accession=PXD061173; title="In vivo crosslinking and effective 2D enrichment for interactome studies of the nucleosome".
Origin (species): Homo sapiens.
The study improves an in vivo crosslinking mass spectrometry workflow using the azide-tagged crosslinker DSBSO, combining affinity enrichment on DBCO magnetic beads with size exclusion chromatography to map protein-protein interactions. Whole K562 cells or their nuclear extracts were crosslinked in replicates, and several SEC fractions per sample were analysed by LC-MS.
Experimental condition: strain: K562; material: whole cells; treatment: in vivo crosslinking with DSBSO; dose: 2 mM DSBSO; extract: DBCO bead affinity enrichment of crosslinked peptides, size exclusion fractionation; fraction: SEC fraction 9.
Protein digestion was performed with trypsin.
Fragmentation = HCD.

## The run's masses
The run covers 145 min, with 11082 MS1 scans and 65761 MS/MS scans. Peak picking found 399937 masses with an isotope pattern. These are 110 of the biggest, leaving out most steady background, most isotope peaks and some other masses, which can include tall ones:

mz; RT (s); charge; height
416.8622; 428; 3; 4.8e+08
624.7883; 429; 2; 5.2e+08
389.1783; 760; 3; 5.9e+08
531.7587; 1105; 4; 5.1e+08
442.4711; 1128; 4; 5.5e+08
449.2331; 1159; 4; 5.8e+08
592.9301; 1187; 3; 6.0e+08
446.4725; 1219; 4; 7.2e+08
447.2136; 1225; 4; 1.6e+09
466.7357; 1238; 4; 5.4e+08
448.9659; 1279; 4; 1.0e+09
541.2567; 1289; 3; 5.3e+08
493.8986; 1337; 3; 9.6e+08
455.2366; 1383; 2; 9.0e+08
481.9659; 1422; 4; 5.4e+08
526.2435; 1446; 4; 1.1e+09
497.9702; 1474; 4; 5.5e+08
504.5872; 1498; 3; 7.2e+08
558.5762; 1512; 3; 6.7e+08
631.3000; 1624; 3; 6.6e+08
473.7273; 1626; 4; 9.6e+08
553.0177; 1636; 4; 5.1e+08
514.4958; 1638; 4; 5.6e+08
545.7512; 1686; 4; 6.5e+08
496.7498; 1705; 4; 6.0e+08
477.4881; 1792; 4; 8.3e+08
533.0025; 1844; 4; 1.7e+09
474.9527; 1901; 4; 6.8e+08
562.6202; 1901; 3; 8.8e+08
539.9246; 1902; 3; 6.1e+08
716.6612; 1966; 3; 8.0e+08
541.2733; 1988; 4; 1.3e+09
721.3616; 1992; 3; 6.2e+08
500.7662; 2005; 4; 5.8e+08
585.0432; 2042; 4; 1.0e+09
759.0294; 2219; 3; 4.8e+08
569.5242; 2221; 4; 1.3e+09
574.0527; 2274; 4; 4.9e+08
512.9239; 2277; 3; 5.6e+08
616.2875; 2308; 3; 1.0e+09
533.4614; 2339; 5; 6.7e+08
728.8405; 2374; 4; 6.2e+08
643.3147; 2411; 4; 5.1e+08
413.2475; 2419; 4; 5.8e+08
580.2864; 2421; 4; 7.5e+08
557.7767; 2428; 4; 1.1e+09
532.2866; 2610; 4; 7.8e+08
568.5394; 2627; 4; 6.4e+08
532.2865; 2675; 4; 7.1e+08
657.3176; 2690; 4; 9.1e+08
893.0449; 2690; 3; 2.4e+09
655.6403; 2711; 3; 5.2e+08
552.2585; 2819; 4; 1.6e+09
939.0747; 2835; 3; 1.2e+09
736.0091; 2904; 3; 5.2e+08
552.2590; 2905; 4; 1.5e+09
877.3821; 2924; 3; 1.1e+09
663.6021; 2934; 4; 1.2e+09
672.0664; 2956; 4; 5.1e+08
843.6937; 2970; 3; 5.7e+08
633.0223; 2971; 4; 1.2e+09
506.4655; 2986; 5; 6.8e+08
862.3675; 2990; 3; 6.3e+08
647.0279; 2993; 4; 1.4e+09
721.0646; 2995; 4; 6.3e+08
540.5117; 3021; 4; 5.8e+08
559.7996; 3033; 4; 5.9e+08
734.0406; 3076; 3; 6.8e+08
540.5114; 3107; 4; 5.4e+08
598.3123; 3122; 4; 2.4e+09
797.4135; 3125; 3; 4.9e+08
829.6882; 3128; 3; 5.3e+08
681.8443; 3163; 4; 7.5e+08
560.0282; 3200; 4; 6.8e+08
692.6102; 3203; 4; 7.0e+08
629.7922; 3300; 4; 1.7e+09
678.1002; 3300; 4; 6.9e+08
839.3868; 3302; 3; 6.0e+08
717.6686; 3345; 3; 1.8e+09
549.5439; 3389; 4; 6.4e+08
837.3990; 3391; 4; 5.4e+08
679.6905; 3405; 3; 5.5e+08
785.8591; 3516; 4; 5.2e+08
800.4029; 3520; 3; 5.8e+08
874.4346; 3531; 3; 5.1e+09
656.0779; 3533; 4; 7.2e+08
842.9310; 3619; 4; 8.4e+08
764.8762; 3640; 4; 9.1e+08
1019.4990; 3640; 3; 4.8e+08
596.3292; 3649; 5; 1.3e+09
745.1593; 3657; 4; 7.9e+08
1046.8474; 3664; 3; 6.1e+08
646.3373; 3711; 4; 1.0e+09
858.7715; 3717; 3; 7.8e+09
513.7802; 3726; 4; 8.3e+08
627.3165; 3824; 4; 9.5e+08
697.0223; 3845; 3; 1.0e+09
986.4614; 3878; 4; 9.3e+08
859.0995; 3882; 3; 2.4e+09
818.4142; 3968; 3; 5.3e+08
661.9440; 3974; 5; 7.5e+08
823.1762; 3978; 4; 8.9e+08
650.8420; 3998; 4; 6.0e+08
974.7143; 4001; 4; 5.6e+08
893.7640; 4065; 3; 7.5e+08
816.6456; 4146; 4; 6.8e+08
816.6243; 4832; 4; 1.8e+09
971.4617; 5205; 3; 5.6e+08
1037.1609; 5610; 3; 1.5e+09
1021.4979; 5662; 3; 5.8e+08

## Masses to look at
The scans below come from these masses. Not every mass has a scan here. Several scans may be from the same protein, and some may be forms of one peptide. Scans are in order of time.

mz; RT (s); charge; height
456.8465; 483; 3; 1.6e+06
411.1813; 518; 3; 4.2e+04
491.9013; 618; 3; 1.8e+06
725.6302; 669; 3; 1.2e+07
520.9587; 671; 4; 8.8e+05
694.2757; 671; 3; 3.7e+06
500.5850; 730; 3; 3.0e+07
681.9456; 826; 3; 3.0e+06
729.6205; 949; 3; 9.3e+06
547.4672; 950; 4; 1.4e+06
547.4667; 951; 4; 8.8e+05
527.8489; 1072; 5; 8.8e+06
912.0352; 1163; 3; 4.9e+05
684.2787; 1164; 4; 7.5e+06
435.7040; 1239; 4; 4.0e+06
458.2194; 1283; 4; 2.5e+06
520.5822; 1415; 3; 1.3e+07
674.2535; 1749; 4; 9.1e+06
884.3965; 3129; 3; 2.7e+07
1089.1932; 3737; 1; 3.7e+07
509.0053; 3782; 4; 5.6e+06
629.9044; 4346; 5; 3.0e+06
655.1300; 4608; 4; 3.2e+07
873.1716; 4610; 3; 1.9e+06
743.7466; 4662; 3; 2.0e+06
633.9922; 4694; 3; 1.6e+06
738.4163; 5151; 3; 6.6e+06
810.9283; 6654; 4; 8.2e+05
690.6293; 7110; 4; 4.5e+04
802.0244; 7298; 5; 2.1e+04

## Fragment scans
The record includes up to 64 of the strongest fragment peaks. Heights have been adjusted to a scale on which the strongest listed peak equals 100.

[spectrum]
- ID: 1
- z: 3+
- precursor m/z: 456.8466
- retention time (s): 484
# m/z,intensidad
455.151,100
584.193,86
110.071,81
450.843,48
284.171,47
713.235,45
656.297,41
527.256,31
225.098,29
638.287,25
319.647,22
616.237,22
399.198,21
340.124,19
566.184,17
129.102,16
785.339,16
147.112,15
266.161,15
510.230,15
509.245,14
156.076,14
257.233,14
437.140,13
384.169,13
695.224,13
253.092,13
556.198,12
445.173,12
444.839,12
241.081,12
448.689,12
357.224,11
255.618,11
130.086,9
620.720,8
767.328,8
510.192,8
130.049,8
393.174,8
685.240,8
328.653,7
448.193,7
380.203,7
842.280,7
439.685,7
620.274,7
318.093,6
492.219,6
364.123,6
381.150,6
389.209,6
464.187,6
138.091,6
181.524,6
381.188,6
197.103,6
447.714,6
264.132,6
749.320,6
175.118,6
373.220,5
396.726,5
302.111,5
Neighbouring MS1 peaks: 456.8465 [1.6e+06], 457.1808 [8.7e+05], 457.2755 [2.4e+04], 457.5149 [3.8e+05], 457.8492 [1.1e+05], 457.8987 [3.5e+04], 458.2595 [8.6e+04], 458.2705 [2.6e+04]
Interpreted peaks:
y1: 147.112
y2: 284.171
y3: 399.198
y4: 527.256
y4^2: 264.132
y5: 656.297
y5^2: 328.653
y6: 785.339
y6^2: 393.174
y10^2: 616.237
b2: 225.098
b3: 340.124
b4: 455.151
b5: 584.193
b6: 713.235
b7: 842.280
y1-H2O: 129.102
y1-NH3: 130.086
y2-H2O: 266.161
y3-H2O: 381.188
y4-H2O: 509.245
y4-NH3: 510.230
y4-NH3^2: 255.618
y5-H2O: 638.287
y5-H2O^2: 319.647
y6-H2O: 767.328
y6-H2O^2: 384.169
y7-H2O^2: 448.689
b4-H2O: 437.140
b5-H2O: 566.184
b6-H2O: 695.224
a2: 197.103
a5: 556.198
a6: 685.240
parent-H2O^3: 450.843
internal DH: 253.092
internal SDD: 318.093
internal QDH: 381.150
internal EQDH: 510.192
H immonium: 110.071
Candidate: HSDDEEEQDHK (high, 99%)
Source protein: RNA polymerase-associated protein LEO1 (LEO1, Q8WVC0)

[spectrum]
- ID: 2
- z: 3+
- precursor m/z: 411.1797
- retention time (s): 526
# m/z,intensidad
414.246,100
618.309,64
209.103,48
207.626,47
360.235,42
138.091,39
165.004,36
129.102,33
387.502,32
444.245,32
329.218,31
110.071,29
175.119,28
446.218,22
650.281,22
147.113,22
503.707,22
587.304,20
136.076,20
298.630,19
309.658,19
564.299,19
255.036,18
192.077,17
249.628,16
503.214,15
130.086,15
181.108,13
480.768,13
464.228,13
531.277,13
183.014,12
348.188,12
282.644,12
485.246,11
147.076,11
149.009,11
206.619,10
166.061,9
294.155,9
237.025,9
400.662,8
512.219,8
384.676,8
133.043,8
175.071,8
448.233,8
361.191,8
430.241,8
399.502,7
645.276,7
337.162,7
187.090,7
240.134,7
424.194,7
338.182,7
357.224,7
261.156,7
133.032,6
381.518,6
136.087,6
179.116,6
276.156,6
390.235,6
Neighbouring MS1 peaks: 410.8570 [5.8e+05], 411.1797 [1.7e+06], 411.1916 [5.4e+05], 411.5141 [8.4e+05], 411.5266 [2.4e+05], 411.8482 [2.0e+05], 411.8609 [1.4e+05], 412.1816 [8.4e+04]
Interpreted peaks:
y1: 147.113
y2: 261.156
y3: 348.188
y4: 485.246
y5: 645.276
y8^2: 512.219
y9^3: 387.502
b2: 209.103
b3: 337.162
b4: 424.194
y1-H2O: 129.102
y1-NH3: 130.086
y8-H2O^2: 503.214
y8-NH3^2: 503.707
a2: 181.108
H immonium: 110.071
C(cam) immonium: 133.043
Y immonium: 136.076
Candidate: AHQSYC[Carbamidomethyl]HSNK (high, 99%)
Source protein: Ran-binding protein 9 (RANBP9, Q96S59)

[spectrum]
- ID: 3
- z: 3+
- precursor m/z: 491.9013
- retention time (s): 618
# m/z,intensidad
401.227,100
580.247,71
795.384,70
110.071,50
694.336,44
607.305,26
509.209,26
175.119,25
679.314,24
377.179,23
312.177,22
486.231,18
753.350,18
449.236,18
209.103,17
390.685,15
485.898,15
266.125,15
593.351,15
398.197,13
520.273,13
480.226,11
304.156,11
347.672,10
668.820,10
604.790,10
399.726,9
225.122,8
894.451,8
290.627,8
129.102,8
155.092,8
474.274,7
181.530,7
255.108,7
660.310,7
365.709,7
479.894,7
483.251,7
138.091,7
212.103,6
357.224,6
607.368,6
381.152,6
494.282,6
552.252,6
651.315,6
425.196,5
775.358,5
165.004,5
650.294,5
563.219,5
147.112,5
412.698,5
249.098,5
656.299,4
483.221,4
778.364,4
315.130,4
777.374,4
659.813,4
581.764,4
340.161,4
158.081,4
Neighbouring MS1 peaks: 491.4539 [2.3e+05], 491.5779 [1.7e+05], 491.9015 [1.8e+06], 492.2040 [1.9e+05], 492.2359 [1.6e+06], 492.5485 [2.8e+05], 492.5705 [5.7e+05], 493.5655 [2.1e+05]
Interpreted peaks:
y1: 175.119
y2: 312.177
y3: 449.236
y3^2: 225.122
y4: 520.273
y5: 607.305
y5^2: 304.156
y6: 694.336
y6^2: 347.672
y7: 795.384
y7^2: 398.197
y8: 894.451
y9^2: 483.251
y11^2: 604.790
y12^2: 668.820
b2: 266.125
b3: 381.152
b4: 509.209
b4^2: 255.108
b5: 580.247
b5^2: 290.627
b6: 679.314
b6^2: 340.161
b7^2: 390.685
b11^2: 581.764
b12^2: 650.294
y7-H2O: 777.374
y7-NH3: 778.364
y12-H2O^2: 659.813
y12-NH3^2: 660.310
b2-NH3: 249.098
b5-NH3: 563.219
b8-H2O^2: 425.196
a5: 552.252
a6: 651.315
parent-H2O^3: 485.898
parent-NH3^3: 486.231
internal AH: 209.103
internal DQA: 315.130
H immonium: 110.071
Candidate: HQDQAVTSSAHHR (high, 99%)
Source protein: Centrosomal protein of 170 kDa (CEP170, Q5SW79)

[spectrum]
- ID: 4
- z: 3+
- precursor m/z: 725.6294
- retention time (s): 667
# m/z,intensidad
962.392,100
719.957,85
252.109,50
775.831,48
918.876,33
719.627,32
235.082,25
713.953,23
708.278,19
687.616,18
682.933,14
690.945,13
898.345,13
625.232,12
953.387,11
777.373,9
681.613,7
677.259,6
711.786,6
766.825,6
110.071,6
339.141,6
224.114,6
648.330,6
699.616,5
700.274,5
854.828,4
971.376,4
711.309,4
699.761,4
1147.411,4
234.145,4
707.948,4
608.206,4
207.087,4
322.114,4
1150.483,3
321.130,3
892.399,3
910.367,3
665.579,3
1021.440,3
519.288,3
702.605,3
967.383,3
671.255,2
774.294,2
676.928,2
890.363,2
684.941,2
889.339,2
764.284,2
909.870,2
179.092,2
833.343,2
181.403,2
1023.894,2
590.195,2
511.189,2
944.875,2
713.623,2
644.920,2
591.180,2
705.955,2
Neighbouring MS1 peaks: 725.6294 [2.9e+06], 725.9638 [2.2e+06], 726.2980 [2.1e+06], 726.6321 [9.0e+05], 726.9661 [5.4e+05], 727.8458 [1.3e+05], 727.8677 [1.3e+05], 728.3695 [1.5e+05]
Interpreted peaks:
y2: 234.145
y4: 519.288
y5: 648.330
y6: 777.373
y7: 892.399
y8: 1021.440
y9: 1150.483
y11^2: 711.309
y12^2: 775.831
y13^2: 833.343
y14^2: 890.363
y15^2: 918.876
y16^2: 962.392
y17^3: 687.616
b2: 252.109
b3: 339.141
b6: 625.232
b8: 910.367
b12^2: 699.761
b13^2: 764.284
b16^2: 971.376
y12-H2O^2: 766.825
y15-H2O^2: 909.870
y16-H2O^2: 953.387
b2-NH3: 235.082
b3-H2O: 321.130
b3-NH3: 322.114
b6-NH3: 608.206
b15-NH3^2: 898.345
a2: 224.114
parent-H2O^3: 719.627
parent-NH3^3: 719.957
H immonium: 110.071
Candidate: NHSGNDERDEEDEERESK (high, 99%)
Source protein: PHD finger protein 6 (PHF6, Q8IWS0)

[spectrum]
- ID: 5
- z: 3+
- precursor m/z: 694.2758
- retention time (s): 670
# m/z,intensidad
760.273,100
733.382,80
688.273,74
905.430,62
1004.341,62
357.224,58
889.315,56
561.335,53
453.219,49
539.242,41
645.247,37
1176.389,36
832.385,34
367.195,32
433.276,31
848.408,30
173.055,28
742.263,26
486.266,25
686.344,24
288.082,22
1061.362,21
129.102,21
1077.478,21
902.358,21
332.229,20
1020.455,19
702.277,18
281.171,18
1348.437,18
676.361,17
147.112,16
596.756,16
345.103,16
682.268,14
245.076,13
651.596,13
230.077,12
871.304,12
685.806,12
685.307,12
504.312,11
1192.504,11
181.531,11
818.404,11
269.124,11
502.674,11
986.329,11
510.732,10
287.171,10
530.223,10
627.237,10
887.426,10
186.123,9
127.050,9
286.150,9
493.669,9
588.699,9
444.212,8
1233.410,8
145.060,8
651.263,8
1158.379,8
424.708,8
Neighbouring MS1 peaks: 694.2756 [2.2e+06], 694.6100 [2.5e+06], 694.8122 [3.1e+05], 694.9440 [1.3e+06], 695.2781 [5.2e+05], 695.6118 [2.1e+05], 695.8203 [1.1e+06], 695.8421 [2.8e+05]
Interpreted peaks:
y1: 147.112
y3: 332.229
y4: 433.276
y5: 504.312
y6: 561.335
y6^2: 281.171
y7: 676.361
y8: 733.382
y8^2: 367.195
y9: 848.408
y9^2: 424.708
y10: 905.430
y10^2: 453.219
y11: 1020.455
y11^2: 510.732
y12: 1077.478
y12^2: 539.242
y13: 1192.504
y13^2: 596.756
y19^3: 651.263
b2: 286.150
b4: 530.223
b5: 645.247
b6: 760.273
b7: 889.315
b8: 1004.341
b8^2: 502.674
b9: 1061.362
b10: 1176.389
b10^2: 588.699
b11: 1233.410
b12: 1348.437
y1-H2O: 129.102
y10-H2O: 887.426
y10-H2O^2: 444.212
b2-NH3: 269.124
b5-H2O: 627.237
b6-H2O: 742.263
b7-H2O: 871.304
b8-H2O: 986.329
b8-H2O^2: 493.669
b10-H2O: 1158.379
parent-H2O^3: 688.273
internal DG-CO: 145.060
internal DG: 173.055
internal GK: 186.123
internal GDG: 230.077
internal DE: 245.076
internal TGK: 287.171
internal DGD: 288.082
internal DGDG: 345.103
y19^3 13C: 651.596
Candidate: ERDEDDEDGDGDGDGATGKK (high, 99%)
Source protein: Methionine aminopeptidase 2 (METAP2, P50579)

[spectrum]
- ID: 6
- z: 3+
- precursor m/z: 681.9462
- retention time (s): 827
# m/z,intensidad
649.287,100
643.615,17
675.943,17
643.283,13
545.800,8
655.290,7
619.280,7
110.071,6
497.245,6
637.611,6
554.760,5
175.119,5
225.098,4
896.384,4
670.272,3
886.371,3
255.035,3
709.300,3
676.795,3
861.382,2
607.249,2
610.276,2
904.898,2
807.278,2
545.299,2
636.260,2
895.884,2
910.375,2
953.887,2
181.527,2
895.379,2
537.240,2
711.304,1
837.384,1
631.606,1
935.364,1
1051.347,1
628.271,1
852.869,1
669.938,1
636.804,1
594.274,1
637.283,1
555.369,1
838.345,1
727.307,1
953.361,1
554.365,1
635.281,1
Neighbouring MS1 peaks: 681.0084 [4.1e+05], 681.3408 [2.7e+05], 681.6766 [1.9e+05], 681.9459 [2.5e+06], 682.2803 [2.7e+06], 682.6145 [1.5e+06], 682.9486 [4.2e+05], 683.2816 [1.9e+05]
Interpreted peaks:
y1: 175.119
y7: 837.384
y8^2: 497.245
y9^2: 554.760
y10^2: 619.280
y11^2: 676.795
y13^2: 838.345
y15^2: 910.375
y15^3: 607.249
y16^2: 953.887
y16^3: 636.260
b2: 225.098
b7: 807.278
b9: 1051.347
b16^2: 935.364
y10-H2O^2: 610.276
y12-H3PO4^2: 711.304
y15-H3PO4^2: 861.382
y16-H3PO4^2: 904.898
b6-H3PO4: 594.274
b7-H3PO4: 709.300
b16-H3PO4^2: 886.371
parent-H3PO4^3: 649.287
parent-H2O^3: 675.943
H immonium: 110.071
Candidate: HSGSRS[Phospho]DEDRYQNGAER (fairly high, 85%); or HSGS[Phospho]RSDEDRYQNGAER (very low, 10%)
These differ only in where the modification sits.
Source protein: Pre-mRNA-splicing factor CWC22 homolog (CWC22, Q9HCG8)

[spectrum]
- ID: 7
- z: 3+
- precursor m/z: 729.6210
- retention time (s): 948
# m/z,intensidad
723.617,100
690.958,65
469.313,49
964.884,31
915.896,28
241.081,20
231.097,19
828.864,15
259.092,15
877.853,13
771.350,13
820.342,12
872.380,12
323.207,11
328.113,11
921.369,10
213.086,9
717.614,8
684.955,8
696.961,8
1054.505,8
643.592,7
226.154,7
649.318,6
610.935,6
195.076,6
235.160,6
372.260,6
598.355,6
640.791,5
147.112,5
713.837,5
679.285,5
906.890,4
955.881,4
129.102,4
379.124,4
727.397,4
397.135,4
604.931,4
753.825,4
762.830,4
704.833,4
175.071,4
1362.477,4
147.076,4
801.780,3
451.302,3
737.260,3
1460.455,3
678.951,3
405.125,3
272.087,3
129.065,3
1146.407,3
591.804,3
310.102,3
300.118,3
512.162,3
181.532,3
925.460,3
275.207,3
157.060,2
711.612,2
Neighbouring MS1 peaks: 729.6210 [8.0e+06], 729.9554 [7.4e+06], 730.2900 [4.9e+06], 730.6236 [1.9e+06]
Interpreted peaks:
y1: 147.112
y2: 275.207
y3: 372.260
y4: 469.313
y4^2: 235.160
y5: 598.355
y6: 727.397
y10^2: 640.791
y12^2: 762.830
y13^2: 820.342
y14^2: 877.853
y15^2: 921.369
y16^2: 964.884
y16^3: 643.592
b2: 259.092
b12: 1460.455
y1-H2O: 129.102
y4-H2O: 451.302
y8-H3PO4: 925.460
y9-H3PO4: 1054.505
y10-H3PO4^2: 591.804
y11-H3PO4^2: 649.318
y12-H3PO4^2: 713.837
y12-H2O^2: 753.825
y13-H3PO4^2: 771.350
y14-H3PO4^2: 828.864
y15-H3PO4^2: 872.380
y16-H3PO4^2: 915.896
y16-H2O^2: 955.881
b2-H2O: 241.081
b3-H2O: 328.113
b10-H2O: 1146.407
b12-H3PO4: 1362.477
a2: 231.097
parent-H3PO4^3: 696.961
parent-H2O^3: 723.617
internal SS-CO: 147.076
internal SS-H2O: 157.060
internal SS: 175.071
internal PK: 226.154
internal PPK: 323.207
internal SSDD: 405.125
Candidate: EESSDDEDKES[Phospho]EEEPPKK (fairly high, 95%)
Source protein: Protein DEK (DEK, P35659)

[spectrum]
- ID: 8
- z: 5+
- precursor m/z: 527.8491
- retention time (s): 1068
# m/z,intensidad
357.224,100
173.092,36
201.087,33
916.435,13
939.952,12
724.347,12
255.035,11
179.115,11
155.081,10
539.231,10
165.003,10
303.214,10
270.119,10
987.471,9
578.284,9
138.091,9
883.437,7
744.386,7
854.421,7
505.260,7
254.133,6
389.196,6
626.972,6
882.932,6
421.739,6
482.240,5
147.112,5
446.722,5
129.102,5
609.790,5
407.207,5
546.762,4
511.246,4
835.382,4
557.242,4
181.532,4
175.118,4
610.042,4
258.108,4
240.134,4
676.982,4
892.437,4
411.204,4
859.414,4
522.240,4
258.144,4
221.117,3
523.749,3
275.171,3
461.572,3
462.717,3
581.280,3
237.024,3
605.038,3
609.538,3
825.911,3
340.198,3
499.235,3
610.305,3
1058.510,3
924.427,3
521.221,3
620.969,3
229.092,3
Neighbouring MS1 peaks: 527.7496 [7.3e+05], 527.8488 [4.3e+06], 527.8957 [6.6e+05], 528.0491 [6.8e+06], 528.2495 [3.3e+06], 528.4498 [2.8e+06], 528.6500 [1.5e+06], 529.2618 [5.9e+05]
Interpreted peaks: no ion series assigned
Candidate: unidentified

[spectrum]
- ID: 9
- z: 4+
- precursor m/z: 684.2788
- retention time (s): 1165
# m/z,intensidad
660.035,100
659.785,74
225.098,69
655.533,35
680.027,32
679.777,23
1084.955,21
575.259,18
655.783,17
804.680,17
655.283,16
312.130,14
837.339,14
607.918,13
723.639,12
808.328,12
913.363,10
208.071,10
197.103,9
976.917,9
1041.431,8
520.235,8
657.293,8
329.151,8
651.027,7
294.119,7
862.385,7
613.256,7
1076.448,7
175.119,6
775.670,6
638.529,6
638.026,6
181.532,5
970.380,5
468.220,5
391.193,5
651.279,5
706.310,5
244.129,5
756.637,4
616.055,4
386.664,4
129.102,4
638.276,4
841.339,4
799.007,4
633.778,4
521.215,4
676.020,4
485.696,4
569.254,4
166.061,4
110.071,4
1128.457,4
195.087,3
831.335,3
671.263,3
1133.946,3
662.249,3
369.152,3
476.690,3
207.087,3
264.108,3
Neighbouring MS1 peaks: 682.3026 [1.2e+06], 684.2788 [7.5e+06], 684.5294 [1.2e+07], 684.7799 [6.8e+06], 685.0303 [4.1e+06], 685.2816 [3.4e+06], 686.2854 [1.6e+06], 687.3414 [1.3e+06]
Interpreted peaks:
y1: 175.119
y3: 391.193
y4: 520.235
y5: 657.293
y5^2: 329.151
y6^2: 386.664
y11^2: 662.249
y16^3: 607.918
y20^2: 1133.946
y22^3: 808.328
y23^3: 837.339
b2: 225.098
b3: 312.130
b4: 369.152
b5: 468.220
b9: 913.363
b14^2: 706.310
y7-H3PO4: 841.339
y8-H3PO4: 970.380
y8-H3PO4^2: 485.696
y9-H3PO4: 1041.431
y9-H3PO4^2: 521.215
y10-H3PO4: 1128.457
y11-H3PO4^2: 613.256
y16-H3PO4^2: 862.385
y18-H3PO4^2: 976.917
y20-H3PO4^2: 1084.955
b2-H2O: 207.087
b3-H2O: 294.119
a2: 197.103
parent-H3PO4^4: 659.785
parent-H2O^4: 679.777
parent-NH3^4: 680.027
internal SGV: 244.129
H immonium: 110.071
parent-H3PO4^4 13C: 660.035
Candidate: SHSGVSENDSRPASPSAES[Phospho]DHESER (high, 98%)
Source protein: RNA polymerase-associated protein CTR9 homolog (CTR9, Q6PD62)

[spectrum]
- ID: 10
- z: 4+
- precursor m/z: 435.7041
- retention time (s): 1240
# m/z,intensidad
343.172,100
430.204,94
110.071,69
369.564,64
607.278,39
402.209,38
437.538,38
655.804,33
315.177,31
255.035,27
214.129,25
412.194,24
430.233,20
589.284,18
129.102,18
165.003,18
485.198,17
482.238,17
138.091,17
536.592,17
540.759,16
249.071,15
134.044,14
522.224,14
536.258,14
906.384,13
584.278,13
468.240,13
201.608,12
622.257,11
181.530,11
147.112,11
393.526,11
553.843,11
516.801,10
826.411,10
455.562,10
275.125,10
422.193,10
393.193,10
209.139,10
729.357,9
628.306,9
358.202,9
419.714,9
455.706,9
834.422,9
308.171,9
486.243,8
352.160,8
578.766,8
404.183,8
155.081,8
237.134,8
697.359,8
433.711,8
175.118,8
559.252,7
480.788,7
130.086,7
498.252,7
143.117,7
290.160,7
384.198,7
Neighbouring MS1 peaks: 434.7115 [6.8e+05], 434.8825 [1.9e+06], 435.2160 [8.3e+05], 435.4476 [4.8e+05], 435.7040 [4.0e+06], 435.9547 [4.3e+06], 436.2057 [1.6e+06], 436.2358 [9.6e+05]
Interpreted peaks:
y1: 134.044
y2: 249.071
y4: 485.198
y5: 622.257
y7: 906.384
y8^2: 522.224
y9^2: 578.766
y10^2: 607.278
y11^2: 655.804
y11^3: 437.538
b2: 214.129
b3: 343.172
b4: 430.204
b6: 584.278
b7: 697.359
b8: 834.422
b9^2: 486.243
b11^2: 628.306
b14^3: 536.258
b4-H2O: 412.194
a3: 315.177
a4: 402.209
internal PG: 155.081
internal HV-CO: 209.139
internal HV: 237.134
internal HH: 275.125
internal GLH: 308.171
internal HVD: 352.160
internal HHF: 422.193
internal HHFH: 559.252
H immonium: 110.071
b14^3 13C: 536.592
Candidate: RGESPGLHHFHHVDD (high, 99%)
Source protein: Isoform 5 of Regulation of nuclear pre-mRNA domain-containing protein 2 (RPRD2, Q5VT52-5)

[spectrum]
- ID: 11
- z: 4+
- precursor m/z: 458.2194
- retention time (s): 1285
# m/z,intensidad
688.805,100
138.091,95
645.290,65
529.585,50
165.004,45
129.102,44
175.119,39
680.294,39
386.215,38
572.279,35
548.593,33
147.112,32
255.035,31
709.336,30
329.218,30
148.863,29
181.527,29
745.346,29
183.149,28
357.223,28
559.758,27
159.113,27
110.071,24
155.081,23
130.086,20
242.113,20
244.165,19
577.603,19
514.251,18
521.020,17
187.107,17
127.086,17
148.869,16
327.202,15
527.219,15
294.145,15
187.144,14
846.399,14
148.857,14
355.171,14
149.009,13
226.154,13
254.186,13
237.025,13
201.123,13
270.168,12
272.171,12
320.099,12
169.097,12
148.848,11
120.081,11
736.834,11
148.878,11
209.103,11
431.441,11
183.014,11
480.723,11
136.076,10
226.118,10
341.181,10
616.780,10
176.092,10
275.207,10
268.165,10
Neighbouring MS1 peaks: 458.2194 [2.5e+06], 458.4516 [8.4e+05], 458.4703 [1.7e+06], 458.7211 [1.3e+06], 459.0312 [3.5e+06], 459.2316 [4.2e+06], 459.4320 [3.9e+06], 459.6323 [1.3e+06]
Interpreted peaks:
y1: 175.119
y2: 272.171
y3: 386.215
y5: 572.279
y6: 709.336
y6^2: 355.171
y7: 846.399
y8^2: 480.723
y10^2: 559.758
y11^2: 616.780
y12^2: 645.290
y13^2: 688.805
y14^2: 745.346
y15^3: 529.585
y16^3: 548.593
y17^3: 577.603
b2: 187.107
b4: 341.181
y13-NH3^2: 680.294
y14-NH3^2: 736.834
b2-H2O: 169.097
b3-H2O: 226.118
a2: 159.113
internal GP-CO: 127.086
internal GP: 155.081
internal LS: 201.123
internal HA: 209.103
internal SGP: 242.113
internal GPL: 268.165
H immonium: 110.071
Candidate: VSGPLSGNSANHHADNPR (high, 99%)
Source protein: Nipped-B-like protein (NIPBL, Q6KC79)

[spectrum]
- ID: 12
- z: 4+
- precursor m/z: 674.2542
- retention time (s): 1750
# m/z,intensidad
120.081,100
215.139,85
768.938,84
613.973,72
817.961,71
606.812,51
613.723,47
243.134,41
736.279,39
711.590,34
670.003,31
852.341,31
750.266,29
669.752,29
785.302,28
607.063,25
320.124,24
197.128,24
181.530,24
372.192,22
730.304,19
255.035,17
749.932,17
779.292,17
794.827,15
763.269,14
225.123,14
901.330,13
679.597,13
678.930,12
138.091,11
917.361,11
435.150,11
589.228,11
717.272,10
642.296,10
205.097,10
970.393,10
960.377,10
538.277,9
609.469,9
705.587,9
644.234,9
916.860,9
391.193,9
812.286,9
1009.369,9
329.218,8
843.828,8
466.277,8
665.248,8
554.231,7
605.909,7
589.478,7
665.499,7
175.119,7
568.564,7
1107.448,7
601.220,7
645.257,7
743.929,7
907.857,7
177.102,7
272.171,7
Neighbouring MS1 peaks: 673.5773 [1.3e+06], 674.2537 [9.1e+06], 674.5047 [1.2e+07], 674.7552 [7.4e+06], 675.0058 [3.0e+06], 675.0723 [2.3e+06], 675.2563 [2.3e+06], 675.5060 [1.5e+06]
Interpreted peaks:
y1: 175.119
y3: 391.193
y5: 642.296
y14^2: 779.292
y16^2: 901.330
y16^3: 601.220
y17^3: 644.234
y18^2: 1009.369
y19^3: 711.590
y20^3: 749.932
y21^3: 768.938
y22^3: 817.961
y22^4: 613.723
b2: 243.134
y9-H3PO4: 970.393
y10-H3PO4: 1107.448
y10-H3PO4^2: 554.231
y14-H3PO4^2: 730.304
y15-H3PO4^2: 794.827
y16-H3PO4^2: 852.341
y17-H3PO4^2: 916.860
y18-H3PO4^2: 960.377
b2-H2O: 225.123
b3-H2O: 372.192
b14-H2O^2: 736.279
a2: 215.139
parent-H2O^4: 669.752
parent-NH3^4: 670.003
internal FG-CO: 177.102
internal FG: 205.097
internal FGD: 320.124
internal FGDD: 435.150
F immonium: 120.081
y22^4 13C: 613.973
y20^3 13C: 750.266
y17-H3PO4^2 13C: 917.361
Candidate: ELFGDDSEDEGASHHS[Phospho]GSDNHSER (low, 60%); or ELFGDDSEDEGASHHSGS[Phospho]DNHSER (very low, 35%)
These differ only in where the modification sits.
Source protein: RNA polymerase-associated protein LEO1 (LEO1, Q8WVC0)

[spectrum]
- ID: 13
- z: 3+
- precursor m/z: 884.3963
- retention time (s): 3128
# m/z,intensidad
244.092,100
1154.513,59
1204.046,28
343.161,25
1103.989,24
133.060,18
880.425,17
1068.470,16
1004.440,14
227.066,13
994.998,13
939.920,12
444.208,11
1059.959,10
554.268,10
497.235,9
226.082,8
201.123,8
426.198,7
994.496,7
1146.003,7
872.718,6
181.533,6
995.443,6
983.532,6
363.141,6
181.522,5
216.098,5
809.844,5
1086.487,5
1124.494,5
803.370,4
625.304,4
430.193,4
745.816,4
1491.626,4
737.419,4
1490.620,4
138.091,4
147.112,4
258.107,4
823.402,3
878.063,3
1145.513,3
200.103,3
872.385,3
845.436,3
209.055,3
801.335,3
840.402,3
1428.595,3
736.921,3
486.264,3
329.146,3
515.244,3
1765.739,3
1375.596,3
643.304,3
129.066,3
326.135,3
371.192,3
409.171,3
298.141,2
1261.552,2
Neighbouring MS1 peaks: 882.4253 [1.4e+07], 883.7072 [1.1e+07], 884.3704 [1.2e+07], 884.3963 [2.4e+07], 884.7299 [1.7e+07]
Interpreted peaks:
y1: 147.112
y18^2: 1154.513
y19^2: 1204.046
y20^2: 1261.552
b2: 129.066
b3: 244.092
b4: 343.161
b10: 1124.494
y18-H2O^2: 1145.513
y18-NH3^2: 1146.003
b3-H2O: 226.082
a3: 216.098
parent-H2O^3: 878.063
internal ELQ: 371.192
Candidate: GADVHLEC[Carbamidomethyl]ELQGTPPFHVS[Phospho]WYK at M+1 (very low, 15%); or GADVHLEC[Carbamidomethyl]ELQGT[Phospho]PPFHVSWYK at M+1 (very low, 10%); or GADVHLEC[Carbamidomethyl]ELQGTPPFHVSWY[Phospho]K at M+1 (very low, 5%)
These differ only in where the modification sits.
Source protein: Titin (TTN, Q8WZ42), if the peptide is right

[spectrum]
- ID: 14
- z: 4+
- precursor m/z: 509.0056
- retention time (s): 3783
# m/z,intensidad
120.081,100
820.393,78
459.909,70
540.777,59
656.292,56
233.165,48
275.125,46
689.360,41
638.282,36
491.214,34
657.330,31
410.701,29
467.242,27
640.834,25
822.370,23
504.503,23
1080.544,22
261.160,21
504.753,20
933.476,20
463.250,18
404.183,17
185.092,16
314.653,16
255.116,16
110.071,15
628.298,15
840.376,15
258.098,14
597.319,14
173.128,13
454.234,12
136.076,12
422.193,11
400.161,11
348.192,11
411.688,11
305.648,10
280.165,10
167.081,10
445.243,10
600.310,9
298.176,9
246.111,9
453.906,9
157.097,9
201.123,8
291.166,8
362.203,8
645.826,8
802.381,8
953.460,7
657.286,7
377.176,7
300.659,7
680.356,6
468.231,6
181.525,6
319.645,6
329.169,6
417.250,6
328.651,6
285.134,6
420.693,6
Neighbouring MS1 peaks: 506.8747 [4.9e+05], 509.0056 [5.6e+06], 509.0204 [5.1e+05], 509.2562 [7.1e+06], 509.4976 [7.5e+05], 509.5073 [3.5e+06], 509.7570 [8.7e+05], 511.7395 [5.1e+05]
Interpreted peaks:
y3: 291.166
y4: 362.203
y5: 463.250
y6: 600.310
y6^2: 300.659
y7: 657.330
y7^2: 329.169
y8: 820.393
y8^2: 410.701
y9: 933.476
y9^2: 467.242
y10: 1080.544
y10^2: 540.777
y11^2: 597.319
y12^2: 640.834
y13^2: 689.360
y13^3: 459.909
b2: 275.125
b3: 422.193
b4^2: 255.116
b5: 656.292
b5^2: 328.651
b6^2: 377.176
b7: 840.376
b7^2: 420.693
b8: 953.460
y5-H2O: 445.243
y8-H2O: 802.381
y13-H2O^2: 680.356
b3-H2O: 404.183
b4-H2O: 491.214
b4-H2O^2: 246.111
b5-H2O: 638.282
b5-H2O^2: 319.645
b7-H2O: 822.370
b7-H2O^2: 411.688
b8-H2O^2: 468.231
a5: 628.298
parent-H2O^4: 504.503
parent-NH3^4: 504.753
internal PS-CO: 157.097
internal PS-H2O: 167.081
internal SI-CO: 173.128
internal PS: 185.092
internal SI: 201.123
internal IF-CO: 233.165
internal IF: 261.160
internal PSI-H2O: 280.165
internal HF: 285.134
internal PSI: 298.176
internal SIF: 348.192
H immonium: 110.071
F immonium: 120.081
Y immonium: 136.076
Candidate: HHFSFPSIFIYGHTASGK (high, 99%)
Source protein: Origin recognition complex subunit 5 (ORC5, O43913)

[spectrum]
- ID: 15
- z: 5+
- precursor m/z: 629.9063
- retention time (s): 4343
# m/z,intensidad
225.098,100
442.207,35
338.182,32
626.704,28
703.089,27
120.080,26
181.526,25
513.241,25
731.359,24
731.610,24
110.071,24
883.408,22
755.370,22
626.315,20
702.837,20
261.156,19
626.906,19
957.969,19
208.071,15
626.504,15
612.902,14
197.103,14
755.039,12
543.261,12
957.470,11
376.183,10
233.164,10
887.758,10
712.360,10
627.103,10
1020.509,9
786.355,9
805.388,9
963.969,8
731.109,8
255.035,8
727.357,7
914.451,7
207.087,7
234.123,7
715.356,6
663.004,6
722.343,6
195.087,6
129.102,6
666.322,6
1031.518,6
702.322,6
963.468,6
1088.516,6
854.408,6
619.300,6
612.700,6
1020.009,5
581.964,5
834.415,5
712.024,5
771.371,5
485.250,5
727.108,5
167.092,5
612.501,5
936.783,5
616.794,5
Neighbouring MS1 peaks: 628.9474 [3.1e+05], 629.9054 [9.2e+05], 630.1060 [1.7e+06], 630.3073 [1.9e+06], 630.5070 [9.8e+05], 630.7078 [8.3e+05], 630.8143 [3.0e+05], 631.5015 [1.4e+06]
Interpreted peaks:
y3: 261.156
y4: 376.183
y5: 513.241
y7: 786.355
y8: 883.408
y8^2: 442.207
y12^2: 702.322
y17^2: 957.470
y20^3: 771.371
y23^3: 887.758
y24^3: 936.783
y26^5: 612.501
b2: 225.098
b3: 338.182
b4: 485.250
b7: 834.415
b9^2: 543.261
b10^2: 616.794
b17^3: 663.004
b18^3: 712.024
b19^3: 755.039
y1-H2O: 129.102
b2-H2O: 207.087
b4-H2O^2: 234.123
b6-H2O: 715.356
a2: 197.103
parent-NH3^5: 626.504
H immonium: 110.071
F immonium: 120.080
y26^5 13C: 612.700
y26^5 13C2: 612.902
parent-NH3^5 13C: 626.704
parent-NH3^5 13C2: 626.906
parent-NH3^5 13C3: 627.103
b18^3 13C: 712.360
b19^3 13C: 755.370
y17^2 13C: 957.969
Candidate: SHIFTFTHNFSGPLRPFFEPC[Carbamidomethyl]LHDGGK (high, 99%)
Source protein: Erythroid membrane-associated protein (ERMAP, Q96PL5)

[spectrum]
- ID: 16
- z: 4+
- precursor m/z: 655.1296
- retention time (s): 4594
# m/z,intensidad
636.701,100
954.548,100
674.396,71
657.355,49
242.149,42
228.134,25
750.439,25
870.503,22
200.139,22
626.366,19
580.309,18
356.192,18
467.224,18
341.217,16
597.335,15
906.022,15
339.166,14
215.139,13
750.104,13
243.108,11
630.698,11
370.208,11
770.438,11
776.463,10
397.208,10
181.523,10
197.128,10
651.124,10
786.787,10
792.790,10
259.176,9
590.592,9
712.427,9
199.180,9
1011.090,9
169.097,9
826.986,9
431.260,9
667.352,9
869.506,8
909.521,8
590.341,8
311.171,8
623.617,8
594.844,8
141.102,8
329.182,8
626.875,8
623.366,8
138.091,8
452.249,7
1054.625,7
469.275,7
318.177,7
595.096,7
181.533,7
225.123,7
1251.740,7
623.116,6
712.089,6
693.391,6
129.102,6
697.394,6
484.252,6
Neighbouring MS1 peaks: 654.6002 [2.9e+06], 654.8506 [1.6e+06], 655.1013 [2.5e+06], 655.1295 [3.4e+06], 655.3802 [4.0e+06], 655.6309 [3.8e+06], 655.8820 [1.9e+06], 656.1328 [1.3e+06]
Interpreted peaks:
y3: 318.177
y4: 431.260
y6: 657.355
y6^2: 329.182
y7: 770.438
y8: 869.506
y10: 1054.625
y16^2: 776.463
y17^2: 826.986
y18^2: 870.503
y19^2: 906.022
y20^2: 954.548
y20^3: 636.701
y21^2: 1011.090
y21^3: 674.396
y22^3: 712.089
y23^3: 750.104
y24^3: 792.790
y24^4: 594.844
y25^4: 623.116
b3: 242.149
b4: 370.208
b5: 484.252
b6: 597.335
b15^2: 697.394
y1-H2O: 129.102
b5-NH3: 467.224
b6-NH3: 580.309
b7-NH3: 693.391
internal PA-CO: 141.102
internal PA: 169.097
internal AK: 200.139
internal NI: 228.134
internal QN: 243.108
internal NII: 341.217
internal LQN: 356.192
internal LQNI: 469.275
y24^4 13C: 595.096
y25^4 13C: 623.366
y25^4 13C2: 623.617
y22^3 13C: 712.427
y23^3 13C: 750.439
Candidate: GALQNIIPASTGAAKAVGKVIPELNGK (high, 99%)
Source protein: Glyceraldehyde-3-phosphate dehydrogenase (GAPDH, P04406)

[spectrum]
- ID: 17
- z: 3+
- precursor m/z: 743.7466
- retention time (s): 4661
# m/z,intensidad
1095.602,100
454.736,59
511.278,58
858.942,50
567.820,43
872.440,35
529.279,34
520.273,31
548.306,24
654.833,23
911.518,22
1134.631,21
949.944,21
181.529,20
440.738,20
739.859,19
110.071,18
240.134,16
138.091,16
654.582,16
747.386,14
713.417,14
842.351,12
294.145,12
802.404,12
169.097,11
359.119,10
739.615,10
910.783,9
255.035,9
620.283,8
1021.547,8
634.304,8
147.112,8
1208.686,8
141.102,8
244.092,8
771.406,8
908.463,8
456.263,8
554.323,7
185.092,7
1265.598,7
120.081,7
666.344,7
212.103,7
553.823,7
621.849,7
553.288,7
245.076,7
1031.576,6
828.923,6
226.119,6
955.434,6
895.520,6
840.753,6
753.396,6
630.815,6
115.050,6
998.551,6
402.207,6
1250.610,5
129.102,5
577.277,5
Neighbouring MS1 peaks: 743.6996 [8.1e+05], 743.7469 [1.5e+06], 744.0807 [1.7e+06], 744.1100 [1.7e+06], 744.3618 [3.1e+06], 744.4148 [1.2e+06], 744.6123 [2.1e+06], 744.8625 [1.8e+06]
Interpreted peaks:
y1: 147.112
y6: 713.417
y8: 911.518
y8^2: 456.263
y9: 998.551
y10: 1095.602
y10^2: 548.306
y11: 1208.686
b2: 169.097
b3: 240.134
b8: 771.406
b9: 908.463
b9^2: 454.736
b10: 1021.547
b10^2: 511.278
b11: 1134.631
b11^2: 567.820
y1-H2O: 129.102
b8-H2O: 753.396
a2: 141.102
internal PS: 185.092
internal PN: 212.103
H immonium: 110.071
Candidate: PAALM[Oxidation]ASLHLLPSPTPNLEIK (high, 99%)
Source protein: Retinal dehydrogenase 2 (ALDH1A2, O94788)

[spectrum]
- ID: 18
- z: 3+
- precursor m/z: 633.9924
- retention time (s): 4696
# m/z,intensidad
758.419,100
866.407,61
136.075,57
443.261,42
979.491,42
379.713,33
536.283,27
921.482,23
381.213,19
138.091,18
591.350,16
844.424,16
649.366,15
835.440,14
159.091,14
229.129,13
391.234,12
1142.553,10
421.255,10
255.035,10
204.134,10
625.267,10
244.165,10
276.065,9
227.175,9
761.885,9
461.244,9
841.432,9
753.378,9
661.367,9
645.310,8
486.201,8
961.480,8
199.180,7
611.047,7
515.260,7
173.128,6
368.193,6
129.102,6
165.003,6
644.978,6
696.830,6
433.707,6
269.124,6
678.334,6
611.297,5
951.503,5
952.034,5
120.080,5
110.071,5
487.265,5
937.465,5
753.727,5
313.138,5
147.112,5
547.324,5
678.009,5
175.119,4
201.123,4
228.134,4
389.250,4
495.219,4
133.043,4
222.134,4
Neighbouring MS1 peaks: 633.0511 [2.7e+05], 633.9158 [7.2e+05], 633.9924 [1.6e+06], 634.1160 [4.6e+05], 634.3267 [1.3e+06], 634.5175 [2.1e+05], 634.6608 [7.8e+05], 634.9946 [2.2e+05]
Interpreted peaks:
y1: 147.112
y2: 244.165
y3: 391.234
y5: 547.324
y6: 661.367
y7: 758.419
y7^2: 379.713
y8: 921.482
y8^2: 461.244
b4: 381.213
b6: 591.350
b8: 866.407
b9: 979.491
b10: 1142.553
y1-H2O: 129.102
y15-H2O^2: 844.424
b9-H2O: 961.480
internal PNG: 269.124
internal C[Carbamidomethyl]D: 276.065
internal PNGV: 368.193
internal PIC[Carbamidomethyl]D: 486.201
internal PNGVF: 515.260
F immonium: 120.080
C(cam) immonium: 133.043
Y immonium: 136.075
Candidate: PPSVPIC[Carbamidomethyl]DLYPNGVFPK (high, 99%)
Source protein: Methionine aminopeptidase 2 (METAP2, P50579)

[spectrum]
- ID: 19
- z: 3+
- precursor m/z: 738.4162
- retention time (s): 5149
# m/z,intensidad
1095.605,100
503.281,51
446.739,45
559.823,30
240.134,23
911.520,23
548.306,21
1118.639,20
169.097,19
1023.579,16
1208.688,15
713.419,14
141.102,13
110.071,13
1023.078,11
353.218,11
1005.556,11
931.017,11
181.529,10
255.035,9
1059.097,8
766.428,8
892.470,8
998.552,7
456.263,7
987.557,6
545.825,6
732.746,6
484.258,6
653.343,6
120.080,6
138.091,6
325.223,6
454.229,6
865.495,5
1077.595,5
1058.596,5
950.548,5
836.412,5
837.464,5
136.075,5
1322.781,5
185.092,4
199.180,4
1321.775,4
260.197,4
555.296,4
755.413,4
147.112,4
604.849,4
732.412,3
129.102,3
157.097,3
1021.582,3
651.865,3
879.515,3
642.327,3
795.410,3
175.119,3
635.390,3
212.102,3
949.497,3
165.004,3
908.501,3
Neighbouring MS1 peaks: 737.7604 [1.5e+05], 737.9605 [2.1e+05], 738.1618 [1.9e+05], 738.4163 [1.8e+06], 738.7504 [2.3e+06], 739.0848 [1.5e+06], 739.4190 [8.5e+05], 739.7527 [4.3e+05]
Against scan 17, the neutral mass is about 15.99 Da lighter. Recurring here: that scan's y1, y6, y8, y8^2, y9, y10, y10^2 and y11. Shifted by that mass, divided by the ion's charge: that scan's b8 to 755.413, b9 to 892.470, b9^2 to 446.739, b10 to 1005.556, b10^2 to 503.281.
Interpreted peaks:
y1: 147.112
y2: 260.197
y6: 713.419
y8: 911.520
y8^2: 456.263
y9: 998.552
y10: 1095.605
y10^2: 548.306
y11: 1208.688
y11^2: 604.849
y12: 1321.775
y16^2: 865.495
y17^2: 931.017
y18^2: 987.557
y19^2: 1023.078
y20^2: 1058.596
b2: 169.097
b3: 240.134
b4: 353.218
b5: 484.258
b6: 555.296
b7: 642.327
b8: 755.413
b9: 892.470
b9^2: 446.739
b10: 1005.556
b10^2: 503.281
b11: 1118.639
b11^2: 559.823
b13^2: 651.865
y1-H2O: 129.102
y10-H2O: 1077.595
a2: 141.102
a4: 325.223
parent-H2O^3: 732.412
parent-NH3^3: 732.746
internal PS-CO: 157.097
internal PS: 185.092
internal PN: 212.102
internal PNLE: 454.229
H immonium: 110.071
y19^2 13C: 1023.579
y20^2 13C: 1059.097
y12 13C: 1322.781
Candidate: PAALMASLHLLPSPTPNLEIK (high, 99%)
Source protein: Retinal dehydrogenase 2 (ALDH1A2, O94788)

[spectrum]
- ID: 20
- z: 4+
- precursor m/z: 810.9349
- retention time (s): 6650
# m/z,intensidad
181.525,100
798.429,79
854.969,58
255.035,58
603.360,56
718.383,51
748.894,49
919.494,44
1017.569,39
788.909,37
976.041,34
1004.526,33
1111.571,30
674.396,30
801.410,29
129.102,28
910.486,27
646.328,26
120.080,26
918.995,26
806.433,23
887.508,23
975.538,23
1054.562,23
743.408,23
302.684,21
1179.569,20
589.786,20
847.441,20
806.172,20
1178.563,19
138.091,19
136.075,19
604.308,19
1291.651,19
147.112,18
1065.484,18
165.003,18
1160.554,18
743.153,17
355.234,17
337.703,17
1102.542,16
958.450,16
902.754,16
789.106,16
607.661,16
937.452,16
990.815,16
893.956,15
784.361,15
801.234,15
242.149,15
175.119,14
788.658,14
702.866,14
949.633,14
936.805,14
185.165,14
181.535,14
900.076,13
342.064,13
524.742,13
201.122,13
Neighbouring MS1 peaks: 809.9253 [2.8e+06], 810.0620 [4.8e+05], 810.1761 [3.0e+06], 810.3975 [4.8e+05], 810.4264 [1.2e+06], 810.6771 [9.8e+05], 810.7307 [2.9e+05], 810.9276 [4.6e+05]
Interpreted peaks:
y1: 147.112
y2^2: 138.091
y8: 1017.569
y13^2: 748.894
y14^2: 798.429
y15^2: 854.969
y16^2: 918.995
y17^2: 975.538
b6: 604.308
b11: 1065.484
b12: 1178.563
b13: 1291.651
y1-H2O: 129.102
y16-NH3^2: 910.486
b12-H2O: 1160.554
parent-H2O^4: 806.433
internal ILQ: 355.234
internal PQFKEI: 743.408
F immonium: 120.080
y16^2 13C: 919.494
y17^2 13C: 976.041
b12 13C: 1179.569
Candidate: QSGAFLSTSEGLILQLVGDAVHPQFKEIQK (fairly high, 90%)
Source protein: Isochorismatase domain-containing protein 2 (ISOC2, Q96AB3)

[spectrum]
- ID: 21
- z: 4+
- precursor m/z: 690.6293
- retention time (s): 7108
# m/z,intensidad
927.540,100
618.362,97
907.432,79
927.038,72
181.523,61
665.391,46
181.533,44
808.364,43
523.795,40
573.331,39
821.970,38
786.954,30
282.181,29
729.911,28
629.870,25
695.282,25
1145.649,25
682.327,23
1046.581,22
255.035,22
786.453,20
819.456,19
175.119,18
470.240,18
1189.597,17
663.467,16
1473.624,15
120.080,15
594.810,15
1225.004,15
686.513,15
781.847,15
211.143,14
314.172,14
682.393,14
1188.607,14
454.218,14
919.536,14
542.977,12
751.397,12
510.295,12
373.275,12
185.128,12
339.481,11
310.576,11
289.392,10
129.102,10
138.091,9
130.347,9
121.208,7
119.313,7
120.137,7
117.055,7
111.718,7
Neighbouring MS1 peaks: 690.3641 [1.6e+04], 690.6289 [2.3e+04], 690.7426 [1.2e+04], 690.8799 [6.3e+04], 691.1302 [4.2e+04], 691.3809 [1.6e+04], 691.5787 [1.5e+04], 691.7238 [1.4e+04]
Interpreted peaks:
y1: 175.119
y4: 470.240
y6: 682.393
y7: 819.456
y10: 1046.581
y10^2: 523.795
y11: 1145.649
y11^2: 573.331
y12^2: 629.870
y13^2: 665.391
y14^2: 729.911
y15^2: 786.453
y16^2: 821.970
y18^2: 927.038
y18^3: 618.362
b7: 695.282
b8: 808.364
b9: 907.432
b12: 1188.607
internal LA: 185.128
internal PL: 211.143
internal PLA: 282.181
internal ALE: 314.172
y15^2 13C: 786.954
y18^2 13C: 927.540
Candidate: GPAPDPC[Carbamidomethyl]LVPLALEALVGAVHVLHASR (high, 98%)
Source protein: Neurobeachin-like protein 2 (NBEAL2, Q6ZNJ1)

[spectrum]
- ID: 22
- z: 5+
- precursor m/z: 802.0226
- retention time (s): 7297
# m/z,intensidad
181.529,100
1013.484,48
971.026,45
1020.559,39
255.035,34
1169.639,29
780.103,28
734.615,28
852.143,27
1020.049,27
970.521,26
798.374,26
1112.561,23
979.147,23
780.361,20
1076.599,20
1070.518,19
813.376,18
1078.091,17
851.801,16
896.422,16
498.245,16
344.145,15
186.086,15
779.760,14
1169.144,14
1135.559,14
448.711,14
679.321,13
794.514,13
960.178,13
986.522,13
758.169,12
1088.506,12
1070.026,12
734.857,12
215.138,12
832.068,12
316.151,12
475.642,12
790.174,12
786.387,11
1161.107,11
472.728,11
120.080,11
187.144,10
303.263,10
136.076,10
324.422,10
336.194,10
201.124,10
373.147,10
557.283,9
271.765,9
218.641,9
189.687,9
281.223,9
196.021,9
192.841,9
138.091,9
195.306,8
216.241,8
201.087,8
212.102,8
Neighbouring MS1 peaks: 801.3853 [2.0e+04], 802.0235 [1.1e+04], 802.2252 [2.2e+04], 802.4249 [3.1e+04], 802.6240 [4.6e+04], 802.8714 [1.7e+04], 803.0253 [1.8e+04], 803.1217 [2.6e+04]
Interpreted peaks:
y17^2: 970.521
y18^2: 1020.049
y19^2: 1076.599
y21^2: 1169.144
y21^3: 779.760
b7: 813.376
b9: 1013.484
b10: 1112.561
y2-NH3: 201.124
b8-H2O^2: 448.711
b9-H2O^2: 498.245
internal DVT: 316.151
internal VED: 344.145
F immonium: 120.080
Y immonium: 136.076
y17^2 13C: 971.026
y18^2 13C: 1020.559
y21^2 13C: 1169.639
Candidate: KSGDYYVTVVEDVTLGQIVATATLIIEHKFIHSC[Carbamidomethyl]AK (low, 60%)
Source protein: Glucosamine 6-phosphate N-acetyltransferase (GNPNAT1, Q96EK6), if the peptide is right

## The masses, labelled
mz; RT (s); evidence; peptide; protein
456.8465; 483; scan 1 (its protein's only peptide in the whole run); HSDDEEEQDHK; LEO1 (rests on one peptide)
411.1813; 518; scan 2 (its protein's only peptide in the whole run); AHQSYC[Carbamidomethyl]HSNK; RANBP9 (rests on one peptide)
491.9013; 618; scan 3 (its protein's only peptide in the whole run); HQDQAVTSSAHHR; CEP170 (rests on one peptide)
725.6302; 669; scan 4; NHSGNDERDEEDEERESK; PHF6
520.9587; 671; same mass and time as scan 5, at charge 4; ERDEDDEDGDGDGDGATGKK; METAP2
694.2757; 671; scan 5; ERDEDDEDGDGDGDGATGKK; METAP2
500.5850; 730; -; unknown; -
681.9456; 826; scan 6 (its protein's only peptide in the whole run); HSGSRS[Phospho]DEDRYQNGAER (site uncertain); CWC22 (rests on one peptide)
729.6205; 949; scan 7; EESSDDEDKES[Phospho]EEEPPKK; DEK
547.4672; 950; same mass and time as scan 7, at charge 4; EESSDDEDKES[Phospho]EEEPPKK; DEK
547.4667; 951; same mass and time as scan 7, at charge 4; EESSDDEDKES[Phospho]EEEPPKK; DEK
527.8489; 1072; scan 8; unknown; -
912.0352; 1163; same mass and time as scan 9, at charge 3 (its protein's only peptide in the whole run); SHSGVSENDSRPASPSAES[Phospho]DHESER; CTR9 (rests on one peptide)
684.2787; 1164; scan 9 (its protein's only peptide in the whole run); SHSGVSENDSRPASPSAES[Phospho]DHESER; CTR9 (rests on one peptide)
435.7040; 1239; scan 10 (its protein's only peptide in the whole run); RGESPGLHHFHHVDD; RPRD2 (rests on one peptide)
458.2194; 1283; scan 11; VSGPLSGNSANHHADNPR; NIPBL
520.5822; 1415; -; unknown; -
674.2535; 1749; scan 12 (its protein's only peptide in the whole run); ELFGDDSEDEGASHHS[Phospho]GSDNHSER (site uncertain); LEO1 (rests on one peptide)
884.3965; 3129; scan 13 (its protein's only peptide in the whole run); GADVHLEC[Carbamidomethyl]ELQGTPPFHVS[Phospho]WYK at M+1 (only a guess); TTN, if the peptide is right (rests on one peptide)
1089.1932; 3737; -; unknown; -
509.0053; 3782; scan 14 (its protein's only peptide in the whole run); HHFSFPSIFIYGHTASGK; ORC5 (rests on one peptide)
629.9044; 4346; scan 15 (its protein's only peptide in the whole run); SHIFTFTHNFSGPLRPFFEPC[Carbamidomethyl]LHDGGK; ERMAP (rests on one peptide)
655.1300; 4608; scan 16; GALQNIIPASTGAAKAVGKVIPELNGK; GAPDH
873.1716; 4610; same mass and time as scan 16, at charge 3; GALQNIIPASTGAAKAVGKVIPELNGK; GAPDH
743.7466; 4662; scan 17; PAALM[Oxidation]ASLHLLPSPTPNLEIK; ALDH1A2
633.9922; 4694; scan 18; PPSVPIC[Carbamidomethyl]DLYPNGVFPK; METAP2
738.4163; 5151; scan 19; PAALMASLHLLPSPTPNLEIK; ALDH1A2
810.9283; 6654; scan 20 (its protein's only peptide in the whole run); QSGAFLSTSEGLILQLVGDAVHPQFKEIQK; ISOC2 (rests on one peptide)
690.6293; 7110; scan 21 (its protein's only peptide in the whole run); GPAPDPC[Carbamidomethyl]LVPLALEALVGAVHVLHASR; NBEAL2 (rests on one peptide)
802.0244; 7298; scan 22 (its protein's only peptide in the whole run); KSGDYYVTVVEDVTLGQIVATATLIIEHKFIHSC[Carbamidomethyl]AK (uncertain); GNPNAT1, if the peptide is right (rests on one peptide)

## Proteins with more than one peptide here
- Scans 1 and 12: 2 peptides of RNA polymerase-associated protein LEO1 (LEO1, Q8WVC0). These scans cover residues 60-83 and 260-270 of its 666 residues.
- Scans 5 and 18: 2 peptides of Methionine aminopeptidase 2 (METAP2, P50579). These scans cover residues 80-99 and 115-131 of its 478 residues.